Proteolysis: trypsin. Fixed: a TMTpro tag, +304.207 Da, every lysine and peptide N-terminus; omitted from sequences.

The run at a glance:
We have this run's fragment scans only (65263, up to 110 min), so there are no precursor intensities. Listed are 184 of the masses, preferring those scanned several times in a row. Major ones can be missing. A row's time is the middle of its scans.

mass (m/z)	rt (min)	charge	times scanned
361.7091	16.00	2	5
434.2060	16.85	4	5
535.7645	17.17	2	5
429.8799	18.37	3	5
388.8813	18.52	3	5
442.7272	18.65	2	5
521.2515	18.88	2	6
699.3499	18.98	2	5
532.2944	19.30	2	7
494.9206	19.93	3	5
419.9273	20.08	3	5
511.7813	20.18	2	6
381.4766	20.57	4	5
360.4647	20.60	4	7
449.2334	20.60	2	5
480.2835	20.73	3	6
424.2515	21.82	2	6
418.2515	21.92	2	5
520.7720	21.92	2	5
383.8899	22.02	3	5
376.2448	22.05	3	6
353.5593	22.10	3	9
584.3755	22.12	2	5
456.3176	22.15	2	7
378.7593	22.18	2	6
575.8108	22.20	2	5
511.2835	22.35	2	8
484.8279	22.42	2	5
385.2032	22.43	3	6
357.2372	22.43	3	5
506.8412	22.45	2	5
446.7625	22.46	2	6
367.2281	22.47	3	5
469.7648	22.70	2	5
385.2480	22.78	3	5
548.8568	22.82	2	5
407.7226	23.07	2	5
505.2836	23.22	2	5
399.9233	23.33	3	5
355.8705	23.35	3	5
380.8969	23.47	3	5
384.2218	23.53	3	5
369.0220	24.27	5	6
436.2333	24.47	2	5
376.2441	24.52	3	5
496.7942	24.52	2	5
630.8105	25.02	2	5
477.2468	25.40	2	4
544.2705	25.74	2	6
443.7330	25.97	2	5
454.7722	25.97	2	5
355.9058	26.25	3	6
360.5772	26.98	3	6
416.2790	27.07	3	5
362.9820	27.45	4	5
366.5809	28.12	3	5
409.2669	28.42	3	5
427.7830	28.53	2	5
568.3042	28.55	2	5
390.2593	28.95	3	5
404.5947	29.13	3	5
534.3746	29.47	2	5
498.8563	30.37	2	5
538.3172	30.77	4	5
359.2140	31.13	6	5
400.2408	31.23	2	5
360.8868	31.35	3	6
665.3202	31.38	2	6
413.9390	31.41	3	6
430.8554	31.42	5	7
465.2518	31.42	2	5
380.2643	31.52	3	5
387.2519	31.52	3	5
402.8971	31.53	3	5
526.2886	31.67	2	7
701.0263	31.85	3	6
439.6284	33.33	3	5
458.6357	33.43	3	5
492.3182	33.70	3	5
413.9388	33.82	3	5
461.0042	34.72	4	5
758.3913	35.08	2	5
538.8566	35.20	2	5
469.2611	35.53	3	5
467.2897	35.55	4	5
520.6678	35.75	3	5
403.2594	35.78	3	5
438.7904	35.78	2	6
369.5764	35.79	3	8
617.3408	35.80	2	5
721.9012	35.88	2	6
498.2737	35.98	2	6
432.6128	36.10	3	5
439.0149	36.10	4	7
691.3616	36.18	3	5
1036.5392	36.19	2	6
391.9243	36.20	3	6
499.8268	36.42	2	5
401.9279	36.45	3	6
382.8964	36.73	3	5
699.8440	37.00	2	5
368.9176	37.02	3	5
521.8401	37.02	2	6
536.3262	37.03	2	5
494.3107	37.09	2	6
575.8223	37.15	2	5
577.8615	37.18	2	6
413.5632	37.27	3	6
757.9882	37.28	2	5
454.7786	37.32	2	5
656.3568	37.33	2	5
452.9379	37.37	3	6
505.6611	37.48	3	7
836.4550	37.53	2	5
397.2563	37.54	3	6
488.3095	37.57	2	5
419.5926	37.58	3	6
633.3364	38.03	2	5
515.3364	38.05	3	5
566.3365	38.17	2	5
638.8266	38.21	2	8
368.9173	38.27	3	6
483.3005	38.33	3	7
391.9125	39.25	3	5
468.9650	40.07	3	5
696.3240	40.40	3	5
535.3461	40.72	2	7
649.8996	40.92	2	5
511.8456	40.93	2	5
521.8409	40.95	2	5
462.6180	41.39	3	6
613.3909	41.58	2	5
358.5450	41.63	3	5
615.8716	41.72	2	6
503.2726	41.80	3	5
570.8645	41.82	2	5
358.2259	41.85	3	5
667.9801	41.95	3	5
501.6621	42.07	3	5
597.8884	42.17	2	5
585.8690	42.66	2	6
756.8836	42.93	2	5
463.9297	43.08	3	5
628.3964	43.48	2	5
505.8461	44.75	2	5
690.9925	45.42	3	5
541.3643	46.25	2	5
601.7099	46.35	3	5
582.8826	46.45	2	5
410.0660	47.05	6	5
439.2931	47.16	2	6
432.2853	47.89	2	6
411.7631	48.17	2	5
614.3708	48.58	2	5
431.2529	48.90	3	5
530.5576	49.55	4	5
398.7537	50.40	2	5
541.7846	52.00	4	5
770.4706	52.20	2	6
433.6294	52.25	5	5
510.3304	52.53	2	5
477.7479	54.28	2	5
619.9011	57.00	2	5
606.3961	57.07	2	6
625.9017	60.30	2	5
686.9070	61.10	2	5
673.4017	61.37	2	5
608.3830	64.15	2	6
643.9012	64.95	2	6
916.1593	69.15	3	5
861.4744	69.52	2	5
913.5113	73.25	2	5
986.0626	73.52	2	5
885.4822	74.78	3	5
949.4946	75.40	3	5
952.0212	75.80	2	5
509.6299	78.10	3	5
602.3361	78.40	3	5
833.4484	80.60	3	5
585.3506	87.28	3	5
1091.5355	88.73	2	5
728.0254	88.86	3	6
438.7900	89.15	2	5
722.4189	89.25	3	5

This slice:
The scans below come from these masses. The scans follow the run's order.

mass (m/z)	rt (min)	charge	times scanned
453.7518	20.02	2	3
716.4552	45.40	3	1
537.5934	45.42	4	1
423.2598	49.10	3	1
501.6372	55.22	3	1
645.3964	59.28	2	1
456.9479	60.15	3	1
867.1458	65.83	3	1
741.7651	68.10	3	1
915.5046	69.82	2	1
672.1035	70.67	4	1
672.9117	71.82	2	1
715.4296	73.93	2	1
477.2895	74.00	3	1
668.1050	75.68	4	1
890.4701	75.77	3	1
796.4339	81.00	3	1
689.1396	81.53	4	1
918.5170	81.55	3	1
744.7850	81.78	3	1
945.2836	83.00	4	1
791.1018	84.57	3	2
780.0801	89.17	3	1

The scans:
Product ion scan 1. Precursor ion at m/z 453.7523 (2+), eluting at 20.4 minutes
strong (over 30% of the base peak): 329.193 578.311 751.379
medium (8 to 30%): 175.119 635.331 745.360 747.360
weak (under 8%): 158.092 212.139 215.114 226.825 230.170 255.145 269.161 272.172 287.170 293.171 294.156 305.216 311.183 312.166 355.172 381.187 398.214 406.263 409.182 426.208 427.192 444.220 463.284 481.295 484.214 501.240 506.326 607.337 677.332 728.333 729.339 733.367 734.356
Best candidate: not identified

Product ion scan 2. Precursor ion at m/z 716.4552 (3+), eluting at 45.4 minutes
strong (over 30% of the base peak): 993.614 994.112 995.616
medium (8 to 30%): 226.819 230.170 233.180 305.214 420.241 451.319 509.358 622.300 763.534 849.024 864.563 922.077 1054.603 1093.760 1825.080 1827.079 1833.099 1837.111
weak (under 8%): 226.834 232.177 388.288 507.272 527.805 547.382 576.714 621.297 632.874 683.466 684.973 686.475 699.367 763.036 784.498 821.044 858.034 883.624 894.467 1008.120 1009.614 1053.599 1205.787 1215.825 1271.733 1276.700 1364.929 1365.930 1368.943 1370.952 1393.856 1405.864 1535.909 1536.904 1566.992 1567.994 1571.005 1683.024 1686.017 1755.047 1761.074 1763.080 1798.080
Best candidate: DSDKPLKK
Reliability: confident, 99%
Fragment assignments: b3+ (622.300), y5++ (763.534), y7++ (864.563), y4+ (1093.760), b1+ (420.241), y1+ (451.319), tag ion (305.214), b4+ (1054.603), y5+++ (509.358), b7++ (849.024), y4++ (547.382), b4++ (527.805), y7+++ (576.714), y2+ (883.624), y6++ (821.044), b6++ (632.874), b2+ (507.272)

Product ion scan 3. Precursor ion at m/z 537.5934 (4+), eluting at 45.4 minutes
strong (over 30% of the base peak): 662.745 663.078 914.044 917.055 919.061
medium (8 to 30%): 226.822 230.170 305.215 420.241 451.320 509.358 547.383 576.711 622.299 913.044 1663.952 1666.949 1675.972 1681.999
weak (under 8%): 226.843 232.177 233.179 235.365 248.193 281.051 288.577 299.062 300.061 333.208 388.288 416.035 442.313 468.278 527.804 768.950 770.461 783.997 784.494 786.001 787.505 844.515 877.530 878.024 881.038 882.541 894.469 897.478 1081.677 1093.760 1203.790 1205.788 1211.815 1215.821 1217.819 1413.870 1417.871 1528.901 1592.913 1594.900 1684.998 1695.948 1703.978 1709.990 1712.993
Same neutral mass as scan 2, in a different charge state and at about the same time. The peaks in common include that scan's b1+, b3+, b4++, y1+, y4+, y4++, y5+++ and y7+++.
Best candidate: DSDKPLKK
Reliability: fairly confident, 90%
Fragment assignments: b3+ (622.299), y1+ (451.320), y4++ (547.383), y5+++ (509.358), b1+ (420.241), tag ion (305.215), y7+++ (576.711), b4++ (527.804), y4+ (1093.760), y2++ (442.313)

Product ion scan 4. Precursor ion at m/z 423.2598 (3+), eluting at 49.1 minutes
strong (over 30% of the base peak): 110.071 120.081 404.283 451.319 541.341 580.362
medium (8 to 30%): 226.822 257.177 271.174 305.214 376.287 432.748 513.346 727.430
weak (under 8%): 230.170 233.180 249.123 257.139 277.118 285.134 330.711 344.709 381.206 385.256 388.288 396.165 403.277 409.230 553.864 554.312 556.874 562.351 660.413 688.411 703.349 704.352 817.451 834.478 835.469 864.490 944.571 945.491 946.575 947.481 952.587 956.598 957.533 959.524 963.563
Best candidate: unknown

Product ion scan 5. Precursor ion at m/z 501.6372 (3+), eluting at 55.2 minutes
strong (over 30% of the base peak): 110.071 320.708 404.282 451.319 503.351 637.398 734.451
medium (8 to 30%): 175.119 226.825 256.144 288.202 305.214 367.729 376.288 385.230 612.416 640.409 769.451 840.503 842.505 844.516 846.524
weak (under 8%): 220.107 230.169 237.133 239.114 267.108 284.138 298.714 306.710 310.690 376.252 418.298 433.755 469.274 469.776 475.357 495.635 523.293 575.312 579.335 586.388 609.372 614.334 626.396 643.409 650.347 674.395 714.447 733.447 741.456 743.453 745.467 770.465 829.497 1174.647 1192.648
Best candidate: VVHEPWK
Reliability: confident, 99%
Fragment assignments: b2+ (503.351), y1+ (451.319), immonium H (110.071), y3+ (734.451), b1+ (404.282), y2+ (637.398), b3++ (320.708), y3++ (367.729), b3+ (640.409), tag ion (305.214), b4+ (769.451), b4++ (385.230), a1+ (376.288), a3+ (612.416), PW-CO internal (256.144), b5++ (433.755), y2-NH3++ (310.690), a4+ (741.456), PW internal (284.138), a2+ (475.357), HE internal (267.108), precursor-H2O+++ (495.635), HE-CO internal (239.114), VH internal (237.133)

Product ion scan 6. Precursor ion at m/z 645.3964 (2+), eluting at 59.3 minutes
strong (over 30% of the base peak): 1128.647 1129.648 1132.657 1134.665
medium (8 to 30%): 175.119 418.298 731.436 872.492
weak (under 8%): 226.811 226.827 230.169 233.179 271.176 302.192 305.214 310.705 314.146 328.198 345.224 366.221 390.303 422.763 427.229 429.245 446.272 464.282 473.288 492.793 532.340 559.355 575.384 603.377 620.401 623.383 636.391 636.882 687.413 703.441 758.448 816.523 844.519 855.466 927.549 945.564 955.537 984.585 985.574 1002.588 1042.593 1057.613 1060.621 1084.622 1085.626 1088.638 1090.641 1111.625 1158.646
Best candidate: LNAQITGIR
Reliability: confident, 99%
Fragment assignments: b4+ (731.436), y8+ (872.492), y1+ (175.119), b1+ (418.298), b5+ (844.519), b3+ (603.377), b2+ (532.340), b7+ (1002.588), precursor-NH3++ (636.882), precursor-H2O++ (636.391), y7+ (758.448), a1+ (390.303), y3-NH3+ (328.198), y4+ (446.272), y4-NH3+ (429.245), tag ion (305.214), b6+ (945.564), y3+ (345.224), y6+ (687.413), NAQ internal (314.146), y8-NH3+ (855.466), y5+ (559.355), a4+ (703.441), b6-H2O+ (927.549), y2-NH3+ (271.176), b7-H2O+ (984.585), a3+ (575.384), NAQI internal (427.229), a5+ (816.523)

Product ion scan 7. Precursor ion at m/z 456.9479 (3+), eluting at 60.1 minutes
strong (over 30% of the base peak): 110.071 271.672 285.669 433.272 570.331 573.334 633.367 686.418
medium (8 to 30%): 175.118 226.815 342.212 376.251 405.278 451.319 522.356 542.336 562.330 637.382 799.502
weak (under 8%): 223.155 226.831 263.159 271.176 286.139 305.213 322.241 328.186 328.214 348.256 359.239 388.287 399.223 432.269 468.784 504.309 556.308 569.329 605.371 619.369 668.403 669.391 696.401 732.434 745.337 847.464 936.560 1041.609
Best candidate: QHILDVALR
Reliability: confident, 99%
Fragment assignments: b1+ (433.272), y6+ (686.418), b2+ (570.331), immonium H (110.071), b2++ (285.669), y5+ (573.334), y7+ (799.502), a2+ (542.336), y1+ (175.118), a1+ (405.278), b3++ (342.212), tag ion (305.213), y2-NH3+ (271.176), y8+ (936.560), y3+ (359.239), LDVA internal (399.223), DVA internal (286.139), LDV internal (328.186), y5-NH3+ (556.308), y8++ (468.784), y6-NH3+ (669.391), y6-H2O+ (668.403)

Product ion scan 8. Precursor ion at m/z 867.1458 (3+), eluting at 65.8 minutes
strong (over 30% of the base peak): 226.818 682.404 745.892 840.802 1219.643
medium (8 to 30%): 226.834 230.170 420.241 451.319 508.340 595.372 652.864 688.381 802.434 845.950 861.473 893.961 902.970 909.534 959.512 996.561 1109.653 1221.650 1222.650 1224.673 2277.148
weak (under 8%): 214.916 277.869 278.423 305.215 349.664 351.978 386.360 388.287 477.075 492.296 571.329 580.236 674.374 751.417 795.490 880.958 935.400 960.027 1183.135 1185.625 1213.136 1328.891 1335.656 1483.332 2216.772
Best candidate: DMKGTYADLSNISSGK
Reliability: confident, 99%
Fragment assignments: b8++ (745.892), y4+ (682.404), b11++ (902.970), y3+ (595.372), y2+ (508.340), b9++ (802.434), precursor-NH3+++ (861.473), y1+ (451.319), y7+ (996.561), y8+ (1109.653), b6++ (652.864), y6+ (909.534), b10++ (845.950), b7++ (688.381), b11-H2O++ (893.961), b1+ (420.241), b12++ (959.512), y9+ (1224.673), y5+ (795.490), b3++ (492.296), b5++ (571.329), tag ion (305.215)

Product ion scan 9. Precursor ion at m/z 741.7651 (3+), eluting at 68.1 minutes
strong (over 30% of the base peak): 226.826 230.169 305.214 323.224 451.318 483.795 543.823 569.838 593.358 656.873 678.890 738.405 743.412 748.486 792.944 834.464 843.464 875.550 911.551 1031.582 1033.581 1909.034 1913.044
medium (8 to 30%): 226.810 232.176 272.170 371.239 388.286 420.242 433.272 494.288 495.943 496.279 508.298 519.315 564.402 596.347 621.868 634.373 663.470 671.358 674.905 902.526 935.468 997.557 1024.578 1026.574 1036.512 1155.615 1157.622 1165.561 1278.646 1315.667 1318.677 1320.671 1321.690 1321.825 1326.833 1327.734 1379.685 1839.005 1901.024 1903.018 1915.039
Best candidate: DTLMKDYPSLK
Reliability: confident, 99%
Fragment assignments: b6++ (656.873), y4+ (748.486), y1+ (451.318), b7++ (738.405), y5+ (911.551), tag ion (305.214), b1+ (420.242), b3+ (634.373), y2+ (564.402), y6+ (1026.574), y10++ (902.526)

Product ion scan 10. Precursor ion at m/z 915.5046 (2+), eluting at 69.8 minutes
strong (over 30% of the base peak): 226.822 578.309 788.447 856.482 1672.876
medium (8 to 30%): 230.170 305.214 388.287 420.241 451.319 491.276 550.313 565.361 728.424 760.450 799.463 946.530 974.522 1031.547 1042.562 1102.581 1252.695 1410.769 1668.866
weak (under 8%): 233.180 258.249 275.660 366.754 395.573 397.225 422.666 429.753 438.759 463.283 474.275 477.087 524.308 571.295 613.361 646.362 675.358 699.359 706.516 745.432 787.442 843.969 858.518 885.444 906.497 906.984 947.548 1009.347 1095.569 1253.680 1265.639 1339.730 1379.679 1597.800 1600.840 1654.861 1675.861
Best candidate: DASPLWGAYNK
Reliability: confident, 99%
Fragment assignments: b3+ (578.309), y5+ (856.482), b5+ (788.447), y1+ (451.319), b1+ (420.241), y2+ (565.361), y6+ (1042.562), b2+ (491.276), y8+ (1252.695), y3+ (728.424), a6+ (946.530), b6+ (974.522), y4+ (799.463), b7+ (1031.547), a5+ (760.450), a3+ (550.313), b8+ (1102.581), y10+ (1410.769), tag ion (305.214), precursor-H2O++ (906.497), b9+ (1265.639), precursor-NH3++ (906.984), y9+ (1339.730), a2+ (463.283), PLW internal (397.225), b4+ (675.358), b10+ (1379.679)

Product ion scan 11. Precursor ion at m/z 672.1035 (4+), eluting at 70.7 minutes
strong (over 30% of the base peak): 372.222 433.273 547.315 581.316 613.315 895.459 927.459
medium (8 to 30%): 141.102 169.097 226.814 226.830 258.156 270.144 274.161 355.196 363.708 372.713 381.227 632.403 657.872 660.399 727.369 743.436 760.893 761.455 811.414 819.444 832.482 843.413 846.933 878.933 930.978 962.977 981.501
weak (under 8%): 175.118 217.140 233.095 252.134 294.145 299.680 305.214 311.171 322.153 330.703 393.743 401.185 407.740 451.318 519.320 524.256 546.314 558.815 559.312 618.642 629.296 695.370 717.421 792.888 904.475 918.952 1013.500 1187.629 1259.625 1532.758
Best candidate: QNLTAPATMIDWRPVVHEM[Oxidation]R
Reliability: confident, 99%
Fragment assignments: b2+ (547.315), y15-CH4SO++ (895.459), y9-CH4SO++ (581.316), y9++ (613.315), y15++ (927.459), b1+ (433.273), y13-CH4SO++ (811.414), y14-CH4SO++ (846.933), b3+ (660.399), y16-CH4SO++ (930.978), y17-CH4SO++ (981.501), b4-H2O+ (743.436), y13++ (843.413), y7-CH4SO+ (819.444), b5+ (832.482), y14++ (878.933), y2-CH4SO+ (258.156), y12-CH4SO++ (760.893), AP-CO internal (141.102), TAP internal (270.144), AP internal (169.097), y16++ (962.977), y11++ (727.369), a3+ (632.403), y1+ (175.118), y17++ (1013.500), PATMID internal (629.296), y2+ (322.153), y12++ (792.888), a2+ (519.320), y15+++ (618.642), tag ion (305.214), y11-CH4SO++ (695.370), y15-NH3++ (918.952), TAP-H2O internal (252.134), y4-CH4SO+ (524.256), PATM internal (401.185), TM internal (233.095)

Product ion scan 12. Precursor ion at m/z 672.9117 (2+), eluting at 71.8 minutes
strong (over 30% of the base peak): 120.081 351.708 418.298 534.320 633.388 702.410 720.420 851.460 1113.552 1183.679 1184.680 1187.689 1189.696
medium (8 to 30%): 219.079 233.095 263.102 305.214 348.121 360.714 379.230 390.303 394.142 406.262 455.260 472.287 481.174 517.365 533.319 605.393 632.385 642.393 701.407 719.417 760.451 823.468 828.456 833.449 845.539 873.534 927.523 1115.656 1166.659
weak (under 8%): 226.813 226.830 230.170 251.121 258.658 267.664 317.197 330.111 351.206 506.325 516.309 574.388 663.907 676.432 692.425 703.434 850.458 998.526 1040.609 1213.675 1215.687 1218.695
Best candidate: LVGEGLPSLR
Reliability: confident, 99%
Fragment assignments: b1+ (418.298), y9+ (927.523), b6+ (873.534), y6+ (642.393), y4-NH3+ (455.260), b5+ (760.451), y8+ (828.456), y4+ (472.287), b2+ (517.365), tag ion (305.214), a1+ (390.303), a6+ (845.539), b4+ (703.434), precursor-H2O++ (663.907), b3+ (574.388)

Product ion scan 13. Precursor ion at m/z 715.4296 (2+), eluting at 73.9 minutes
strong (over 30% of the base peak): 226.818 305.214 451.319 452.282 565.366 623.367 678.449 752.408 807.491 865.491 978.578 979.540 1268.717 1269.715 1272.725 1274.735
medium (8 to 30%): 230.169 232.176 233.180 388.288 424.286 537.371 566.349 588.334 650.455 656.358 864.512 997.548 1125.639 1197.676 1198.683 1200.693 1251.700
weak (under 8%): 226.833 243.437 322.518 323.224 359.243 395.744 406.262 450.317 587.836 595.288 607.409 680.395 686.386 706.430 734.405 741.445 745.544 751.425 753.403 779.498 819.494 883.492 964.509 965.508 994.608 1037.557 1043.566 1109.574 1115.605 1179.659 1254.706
Best candidate: FLLEGDK
Reliability: confident, 99%
Fragment assignments: b1+ (452.282), y1+ (451.319), b2+ (565.366), y3+ (623.367), b3+ (678.449), b4+ (807.491), b6+ (979.540), tag ion (305.214), y4+ (752.408), y5+ (865.491), y6+ (978.578), a1+ (424.286), a2+ (537.371), y2+ (566.349), a3+ (650.455), b5+ (864.512), a4+ (779.498), y4-H2O+ (734.405), precursor-H2O++ (706.430)

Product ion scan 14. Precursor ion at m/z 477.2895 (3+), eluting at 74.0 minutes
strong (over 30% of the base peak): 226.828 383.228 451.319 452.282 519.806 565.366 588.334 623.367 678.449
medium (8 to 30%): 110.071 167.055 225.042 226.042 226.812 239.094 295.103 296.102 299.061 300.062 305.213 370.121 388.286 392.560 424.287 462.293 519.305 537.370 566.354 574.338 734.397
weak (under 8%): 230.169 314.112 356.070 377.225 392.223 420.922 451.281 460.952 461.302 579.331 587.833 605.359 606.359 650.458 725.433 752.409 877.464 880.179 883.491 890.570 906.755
The same neutral mass as scan 13, at another charge and at about the same time. Recurring here: that scan's b1+, b2+, b3+, y1+, y3+ and y4+.
Best candidate: FLLEGDK
Reliability: confident, 99%
Fragment assignments: b2+ (565.366), b1+ (452.282), y1+ (451.319), y3+ (623.367), b3+ (678.449), tag ion (305.213), y4-H2O+ (734.397), a2+ (537.370), a1+ (424.287), y4+ (752.409), a3+ (650.458), y3-H2O+ (605.359)

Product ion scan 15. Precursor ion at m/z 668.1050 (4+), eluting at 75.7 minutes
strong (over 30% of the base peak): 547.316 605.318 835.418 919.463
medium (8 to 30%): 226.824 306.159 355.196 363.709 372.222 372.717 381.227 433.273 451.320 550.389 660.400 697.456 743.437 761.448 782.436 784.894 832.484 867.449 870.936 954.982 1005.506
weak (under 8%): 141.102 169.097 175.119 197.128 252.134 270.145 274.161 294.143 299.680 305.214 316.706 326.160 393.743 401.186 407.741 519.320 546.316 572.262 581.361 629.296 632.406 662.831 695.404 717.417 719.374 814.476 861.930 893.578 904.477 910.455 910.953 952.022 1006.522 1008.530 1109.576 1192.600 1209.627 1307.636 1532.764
Against scan 11, the neutral mass is about 15.99 Da lighter. The peaks in common include scan 11's b1+, b2+, b3+, b5+ and y1+. Moved by the same mass, divided by the ion's charge: scan 11's y2+ to 306.159, y9++ to 605.318, y11++ to 719.374, y12++ to 784.894, y13++ to 835.418.
Best candidate: QNLTAPATMIDWRPVVHEMR
Reliability: confident, 99%
Fragment assignments: y9++ (605.318), y15++ (919.463), b2+ (547.316), y13++ (835.418), y14++ (870.936), b1+ (433.273), y16++ (954.982), y2+ (306.159), y7+ (867.449), y17++ (1005.506), b3+ (660.400), b4+ (761.448), y12++ (784.894), b5+ (832.484), b4-H2O+ (743.437), y11++ (719.374), AP-CO internal (141.102), TAP internal (270.145), AP internal (169.097), y10++ (662.831), y15-NH3++ (910.953), y1+ (175.119), a3+ (632.406), PATMID internal (629.296), a2+ (519.320), PV internal (197.128), b5-H2O+ (814.476), y10-NH3+ (1307.636), y8-NH3+ (1006.522), y14-H2O++ (861.930), y15-H2O++ (910.455), tag ion (305.214), PATM internal (401.186), y9+ (1209.627), y9-NH3+ (1192.600), TAP-H2O internal (252.134), y4+ (572.262)
Probable co-eluting peptide: YLNSPETPVFVK, 3+, precursor 668.06. Ions: y1+ (451.320), y2+ (550.389), b2+ (581.361), b3+ (695.404), y3+ (697.456), b4+ (782.436), y5+ (893.578), b6+ (1008.530), b7+ (1109.576)

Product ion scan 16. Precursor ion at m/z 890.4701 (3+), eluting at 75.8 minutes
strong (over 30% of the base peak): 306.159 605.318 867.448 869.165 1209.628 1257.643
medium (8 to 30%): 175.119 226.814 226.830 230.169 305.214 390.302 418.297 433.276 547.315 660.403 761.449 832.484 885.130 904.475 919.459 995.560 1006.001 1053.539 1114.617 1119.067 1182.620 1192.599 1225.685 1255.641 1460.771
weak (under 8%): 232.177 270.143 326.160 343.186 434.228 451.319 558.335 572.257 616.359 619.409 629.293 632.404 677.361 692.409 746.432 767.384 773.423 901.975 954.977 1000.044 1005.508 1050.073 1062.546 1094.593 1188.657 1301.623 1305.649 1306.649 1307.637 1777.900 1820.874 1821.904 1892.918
Same neutral mass as scan 15, at another charge and at about the same time. Recurring here: scan 15's y2+, y4+, y7+, y9+, y9++, y15++, y16++ and y17++.
Best candidate: QNLTAPATMIDWRPVVHEMR
Reliability: confident, 99%
Fragment assignments: y9++ (605.318), y2+ (306.159), y7+ (867.448), y9+ (1209.628), b5+ (832.484), b3+ (660.403), b1+ (433.276), y1+ (175.119), b4+ (761.449), y15++ (919.459), b2+ (547.315), y17++ iso1 (1006.001), tag ion (305.214), b18++ (1182.620), y9-NH3+ (1192.599), y18-NH3++ (1053.539), y19++ (1119.067), b11+ (1460.771), y10-NH3+ (1307.637), y7++ (434.228), y17++ (1005.508), b13++ (901.975), y10-H2O+ (1306.649), WR internal (343.186), a3+ (632.404), y15-NH3+ (1820.874), PATMID internal (629.293), y4+ (572.257), y16++ (954.977), b15++ (1000.044), TAP internal (270.143)

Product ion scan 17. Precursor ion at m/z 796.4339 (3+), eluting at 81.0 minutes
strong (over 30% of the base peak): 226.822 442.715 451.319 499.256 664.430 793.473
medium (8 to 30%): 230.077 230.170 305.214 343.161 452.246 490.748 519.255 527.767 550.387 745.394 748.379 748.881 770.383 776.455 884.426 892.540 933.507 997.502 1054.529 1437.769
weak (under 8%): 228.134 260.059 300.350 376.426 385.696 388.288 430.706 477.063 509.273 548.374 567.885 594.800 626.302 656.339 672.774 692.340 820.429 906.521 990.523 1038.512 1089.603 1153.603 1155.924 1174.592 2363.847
Best candidate: M[Oxidation]GFNNLGVDNLVENVK
Reliability: confident, 99%
Fragment assignments: y1+ (451.319), y4+ (793.473), y3+ (664.430), b5+ (884.426), y5+ (892.540), b6+ (997.502), b7+ (1054.529), y2+ (550.387), tag ion (305.214), b4+ (770.383), DN internal (230.077), b6-CH4SO+ (933.507), DNL internal (343.161), b1+ (452.246), b5-CH4SO+ (820.429), b2+ (509.273), b3+ (656.339), NL internal (228.134), b8+ (1153.603), b8-CH4SO+ (1089.603)

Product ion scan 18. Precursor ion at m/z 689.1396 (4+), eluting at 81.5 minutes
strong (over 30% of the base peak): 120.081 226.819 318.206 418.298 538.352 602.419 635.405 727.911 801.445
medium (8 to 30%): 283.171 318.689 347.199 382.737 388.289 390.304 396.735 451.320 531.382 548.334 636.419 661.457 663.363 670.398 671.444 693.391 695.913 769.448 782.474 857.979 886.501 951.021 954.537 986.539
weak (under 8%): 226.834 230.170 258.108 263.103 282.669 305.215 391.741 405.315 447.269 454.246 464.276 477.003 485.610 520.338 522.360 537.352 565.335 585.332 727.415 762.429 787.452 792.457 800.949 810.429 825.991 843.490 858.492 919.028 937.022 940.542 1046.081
Best candidate: IM[Oxidation]AGVDKDFLGEAFPSK
Reliability: confident, 99%
Fragment assignments: y3+ (635.405), b8++ (727.911), y2+ (538.352), b9++ (801.445), y3++ (318.206), b1+ (418.298), immonium F (120.081), y1+ (451.320), b4+ (693.391), b13++ (986.539), DKD internal (663.363), b12++ (951.021), DK internal (548.334), b11++ (886.501), b7++ (670.398), a1+ (390.304), y4-H2O++ (382.737), y4+ (782.474), tag ion (305.215), y4++ (391.741), b2+ (565.335), GEA internal (258.108), b6-CH4SO+ (843.490), DKDF internal (810.429), VDKD internal (762.429), b5+ (792.457), DF internal (263.103), y2-H2O+ (520.338)

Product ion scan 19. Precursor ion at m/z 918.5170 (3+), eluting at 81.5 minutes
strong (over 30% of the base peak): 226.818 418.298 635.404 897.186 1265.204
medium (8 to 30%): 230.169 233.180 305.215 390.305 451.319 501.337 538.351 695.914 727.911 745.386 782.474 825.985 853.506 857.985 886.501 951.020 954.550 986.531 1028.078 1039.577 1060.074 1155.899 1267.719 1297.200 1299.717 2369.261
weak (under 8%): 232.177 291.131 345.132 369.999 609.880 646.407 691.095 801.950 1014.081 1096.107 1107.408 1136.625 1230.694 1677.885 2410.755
The same neutral mass as scan 18, at another charge and at about the same time. Recurring here: that scan's b8++, b11++, b12++, b13++, y1+, y2+, y3+ and y4+.
Best candidate: IM[Oxidation]AGVDKDFLGEAFPSK
Reliability: confident, 99%
Fragment assignments: y3+ (635.404), precursor-CH4SO+++ (897.186), b1+ (418.298), y7+ (1039.577), y5+ (853.506), y1+ (451.319), b12++ (951.020), a1+ (390.305), tag ion (305.215), y4+ (782.474), b10++ (857.985), b11++ (886.501), y9+ (1299.717), y2+ (538.351), b14++ (1060.074), b8++ (727.911), b13++ (986.531), b2-CH4SO+ (501.337)

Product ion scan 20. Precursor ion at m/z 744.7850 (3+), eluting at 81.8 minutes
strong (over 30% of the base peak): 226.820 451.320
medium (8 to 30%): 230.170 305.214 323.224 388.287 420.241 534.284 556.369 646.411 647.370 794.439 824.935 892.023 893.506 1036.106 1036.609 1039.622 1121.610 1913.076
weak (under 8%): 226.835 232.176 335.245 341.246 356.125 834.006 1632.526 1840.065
Best candidate: DNIFVIDIKDK
Reliability: confident, 99%
Fragment assignments: y1+ (451.320), b3+ (647.370), b5+ (893.506), b1+ (420.241), b2+ (534.284), b4+ (794.439), tag ion (305.214), b7+ (1121.610), y4++ (556.369), b9++ (834.006)

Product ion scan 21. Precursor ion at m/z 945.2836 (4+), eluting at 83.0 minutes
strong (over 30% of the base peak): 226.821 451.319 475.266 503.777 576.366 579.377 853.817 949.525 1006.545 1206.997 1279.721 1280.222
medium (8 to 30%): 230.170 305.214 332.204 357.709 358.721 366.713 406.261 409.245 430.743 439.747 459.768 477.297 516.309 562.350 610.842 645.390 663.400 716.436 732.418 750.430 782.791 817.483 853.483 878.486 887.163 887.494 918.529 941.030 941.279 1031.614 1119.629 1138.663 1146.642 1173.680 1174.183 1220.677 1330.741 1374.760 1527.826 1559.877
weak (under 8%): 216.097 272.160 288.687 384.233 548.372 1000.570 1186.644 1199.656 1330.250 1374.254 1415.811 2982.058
Best candidate: TAVSSQAGLTPDAGNIKGEILDITTHQK
Reliability: confident, 99%
Fragment assignments: y18++ iso1 (1280.222), b3+ (576.366), y2+ (579.377), b8+ (1006.545), y1+ (451.319), y18++ (1279.721), b7+ (949.525), b4+ (663.400), precursor-NH3++++ iso1 (941.279), b10+ (1220.677), y3+ (716.436), b2+ (477.297), b6+ (878.486), b9+ (1119.629), y3++ (358.721), y5+ (918.529), y19++ iso1 (1330.741), y19+++ iso1 (887.494), b5+ (750.430), y4+ (817.483), y18+++ (853.483), precursor-NH3++++ (941.030), b1+ (406.261), y6++ (516.309), y4++ (409.245), b22++ iso1 (1374.760), b5-H2O+ (732.418), y5++ (459.768), y16+++ (782.791), y7+ (1146.642), tag ion (305.214), y16++ (1173.680), b4-H2O+ (645.390), y6+ (1031.614), y2-NH3+ (562.350), y19+++ (887.163), y19++ (1330.250), SQ internal (216.097), GLT internal (272.160), a3+ (548.372), b22++ (1374.254)

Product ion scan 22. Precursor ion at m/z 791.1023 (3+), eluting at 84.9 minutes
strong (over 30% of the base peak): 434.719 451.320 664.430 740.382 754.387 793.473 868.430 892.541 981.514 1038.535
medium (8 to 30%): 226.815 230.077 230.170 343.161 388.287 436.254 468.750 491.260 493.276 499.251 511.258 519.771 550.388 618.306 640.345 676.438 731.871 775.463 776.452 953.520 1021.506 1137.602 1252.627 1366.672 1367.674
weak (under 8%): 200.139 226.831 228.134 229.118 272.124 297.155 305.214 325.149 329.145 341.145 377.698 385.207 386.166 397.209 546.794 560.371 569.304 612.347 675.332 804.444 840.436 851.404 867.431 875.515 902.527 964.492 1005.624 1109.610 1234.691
Relative to scan 17, the neutral mass is about 15.99 Da lighter. Recurring here: scan 17's y1+, y2+, y3+, y4+ and y5+. Shifted by that mass: that scan's b1+ to 436.254, b2+ to 493.276, b3+ to 640.345, b4+ to 754.387, b5+ to 868.430.
Best candidate: MGFNNLGVDNLVENVK
Reliability: confident, 99%
Fragment assignments: y1+ (451.320), b5+ (868.430), y4+ (793.473), b6+ (981.514), y3+ (664.430), b7+ (1038.535), y5+ (892.541), b4+ (754.387), y2+ (550.388), b3+ (640.345), b1+ (436.254), DNL internal (343.161), b2+ (493.276), b8+ (1137.602), y4-H2O+ (775.463), DN internal (230.077), y4-NH3+ (776.452), b7-NH3+ (1021.506), b10+ iso1 (1367.674), b10+ (1366.672), b9+ (1252.627), a6+ (953.520), tag ion (305.214), GVDN internal (386.166), a5+ (840.436), y5-NH3+ (875.515), b5-NH3+ (851.404), NL-CO internal (200.139), NL internal (228.134), VDN internal (329.145), a3+ (612.347), b6-NH3+ (964.492), VE internal (229.118), y8+ (1234.691), a8+ (1109.610), LGVD internal (385.207), y6+ (1005.624), GVD internal (272.124)

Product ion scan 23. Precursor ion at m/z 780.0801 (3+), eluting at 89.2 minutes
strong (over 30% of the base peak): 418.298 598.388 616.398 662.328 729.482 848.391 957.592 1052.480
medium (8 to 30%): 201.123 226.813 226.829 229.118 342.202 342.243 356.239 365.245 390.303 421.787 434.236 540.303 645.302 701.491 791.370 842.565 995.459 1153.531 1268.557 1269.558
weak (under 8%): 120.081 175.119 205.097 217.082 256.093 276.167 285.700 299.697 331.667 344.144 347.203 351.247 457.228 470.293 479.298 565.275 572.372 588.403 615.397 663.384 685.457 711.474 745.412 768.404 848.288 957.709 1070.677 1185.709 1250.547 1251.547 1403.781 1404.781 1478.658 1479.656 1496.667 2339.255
Best candidate: LPTIIDIDTGFGEPMSATR
Reliability: confident, 99%
Fragment assignments: y6+ (662.328), b4+ (729.482), b1+ (418.298), b3+ (616.398), y8+ (848.391), b6+ (957.592), b3-H2O+ (598.388), y10+ (1052.480), y11+ (1153.531), y9+ (995.459), y12+ iso1 (1269.558), b5+ (842.565), y12+ (1268.557), ID internal (229.118), y7+ (791.370), a1+ (390.303), a4+ (701.491), ID-CO internal (201.123), IID internal (342.202), y6-NH3+ (645.302), PTIID internal (540.303), y4+ (434.236), b4-H2O+ (711.474), immonium F (120.081), y2+ (276.167), b7+ (1070.677), y1+ (175.119), y14+ (1496.667), y12-H2O+ iso1 (1251.547), y12-H2O+ (1250.547), b8+ (1185.709), y3+ (347.203), y6++ (331.667), DID internal (344.144), GF internal (205.097), y5+ (565.275), y14-H2O+ iso1 (1479.656), a3+ (588.403), DT internal (217.082), IDID internal (457.228), y14-H2O+ (1478.658)

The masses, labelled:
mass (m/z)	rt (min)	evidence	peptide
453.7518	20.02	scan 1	unknown
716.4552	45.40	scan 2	DSDKPLKK
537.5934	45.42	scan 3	DSDKPLKK
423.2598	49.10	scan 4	unknown
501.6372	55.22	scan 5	VVHEPWK
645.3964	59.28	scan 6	LNAQITGIR
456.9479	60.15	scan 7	QHILDVALR
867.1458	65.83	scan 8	DMKGTYADLSNISSGK
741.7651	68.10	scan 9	DTLMKDYPSLK
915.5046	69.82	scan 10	DASPLWGAYNK
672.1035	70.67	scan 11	QNLTAPATMIDWRPVVHEM[Oxidation]R
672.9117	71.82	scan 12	LVGEGLPSLR
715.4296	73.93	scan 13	FLLEGDK
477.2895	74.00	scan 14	FLLEGDK
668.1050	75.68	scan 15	QNLTAPATMIDWRPVVHEMR
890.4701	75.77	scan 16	QNLTAPATMIDWRPVVHEMR
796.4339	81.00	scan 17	M[Oxidation]GFNNLGVDNLVENVK
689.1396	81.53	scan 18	IM[Oxidation]AGVDKDFLGEAFPSK
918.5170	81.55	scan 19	IM[Oxidation]AGVDKDFLGEAFPSK
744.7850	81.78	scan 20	DNIFVIDIKDK
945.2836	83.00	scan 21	TAVSSQAGLTPDAGNIKGEILDITTHQK
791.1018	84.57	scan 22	MGFNNLGVDNLVENVK
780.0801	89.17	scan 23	LPTIIDIDTGFGEPMSATR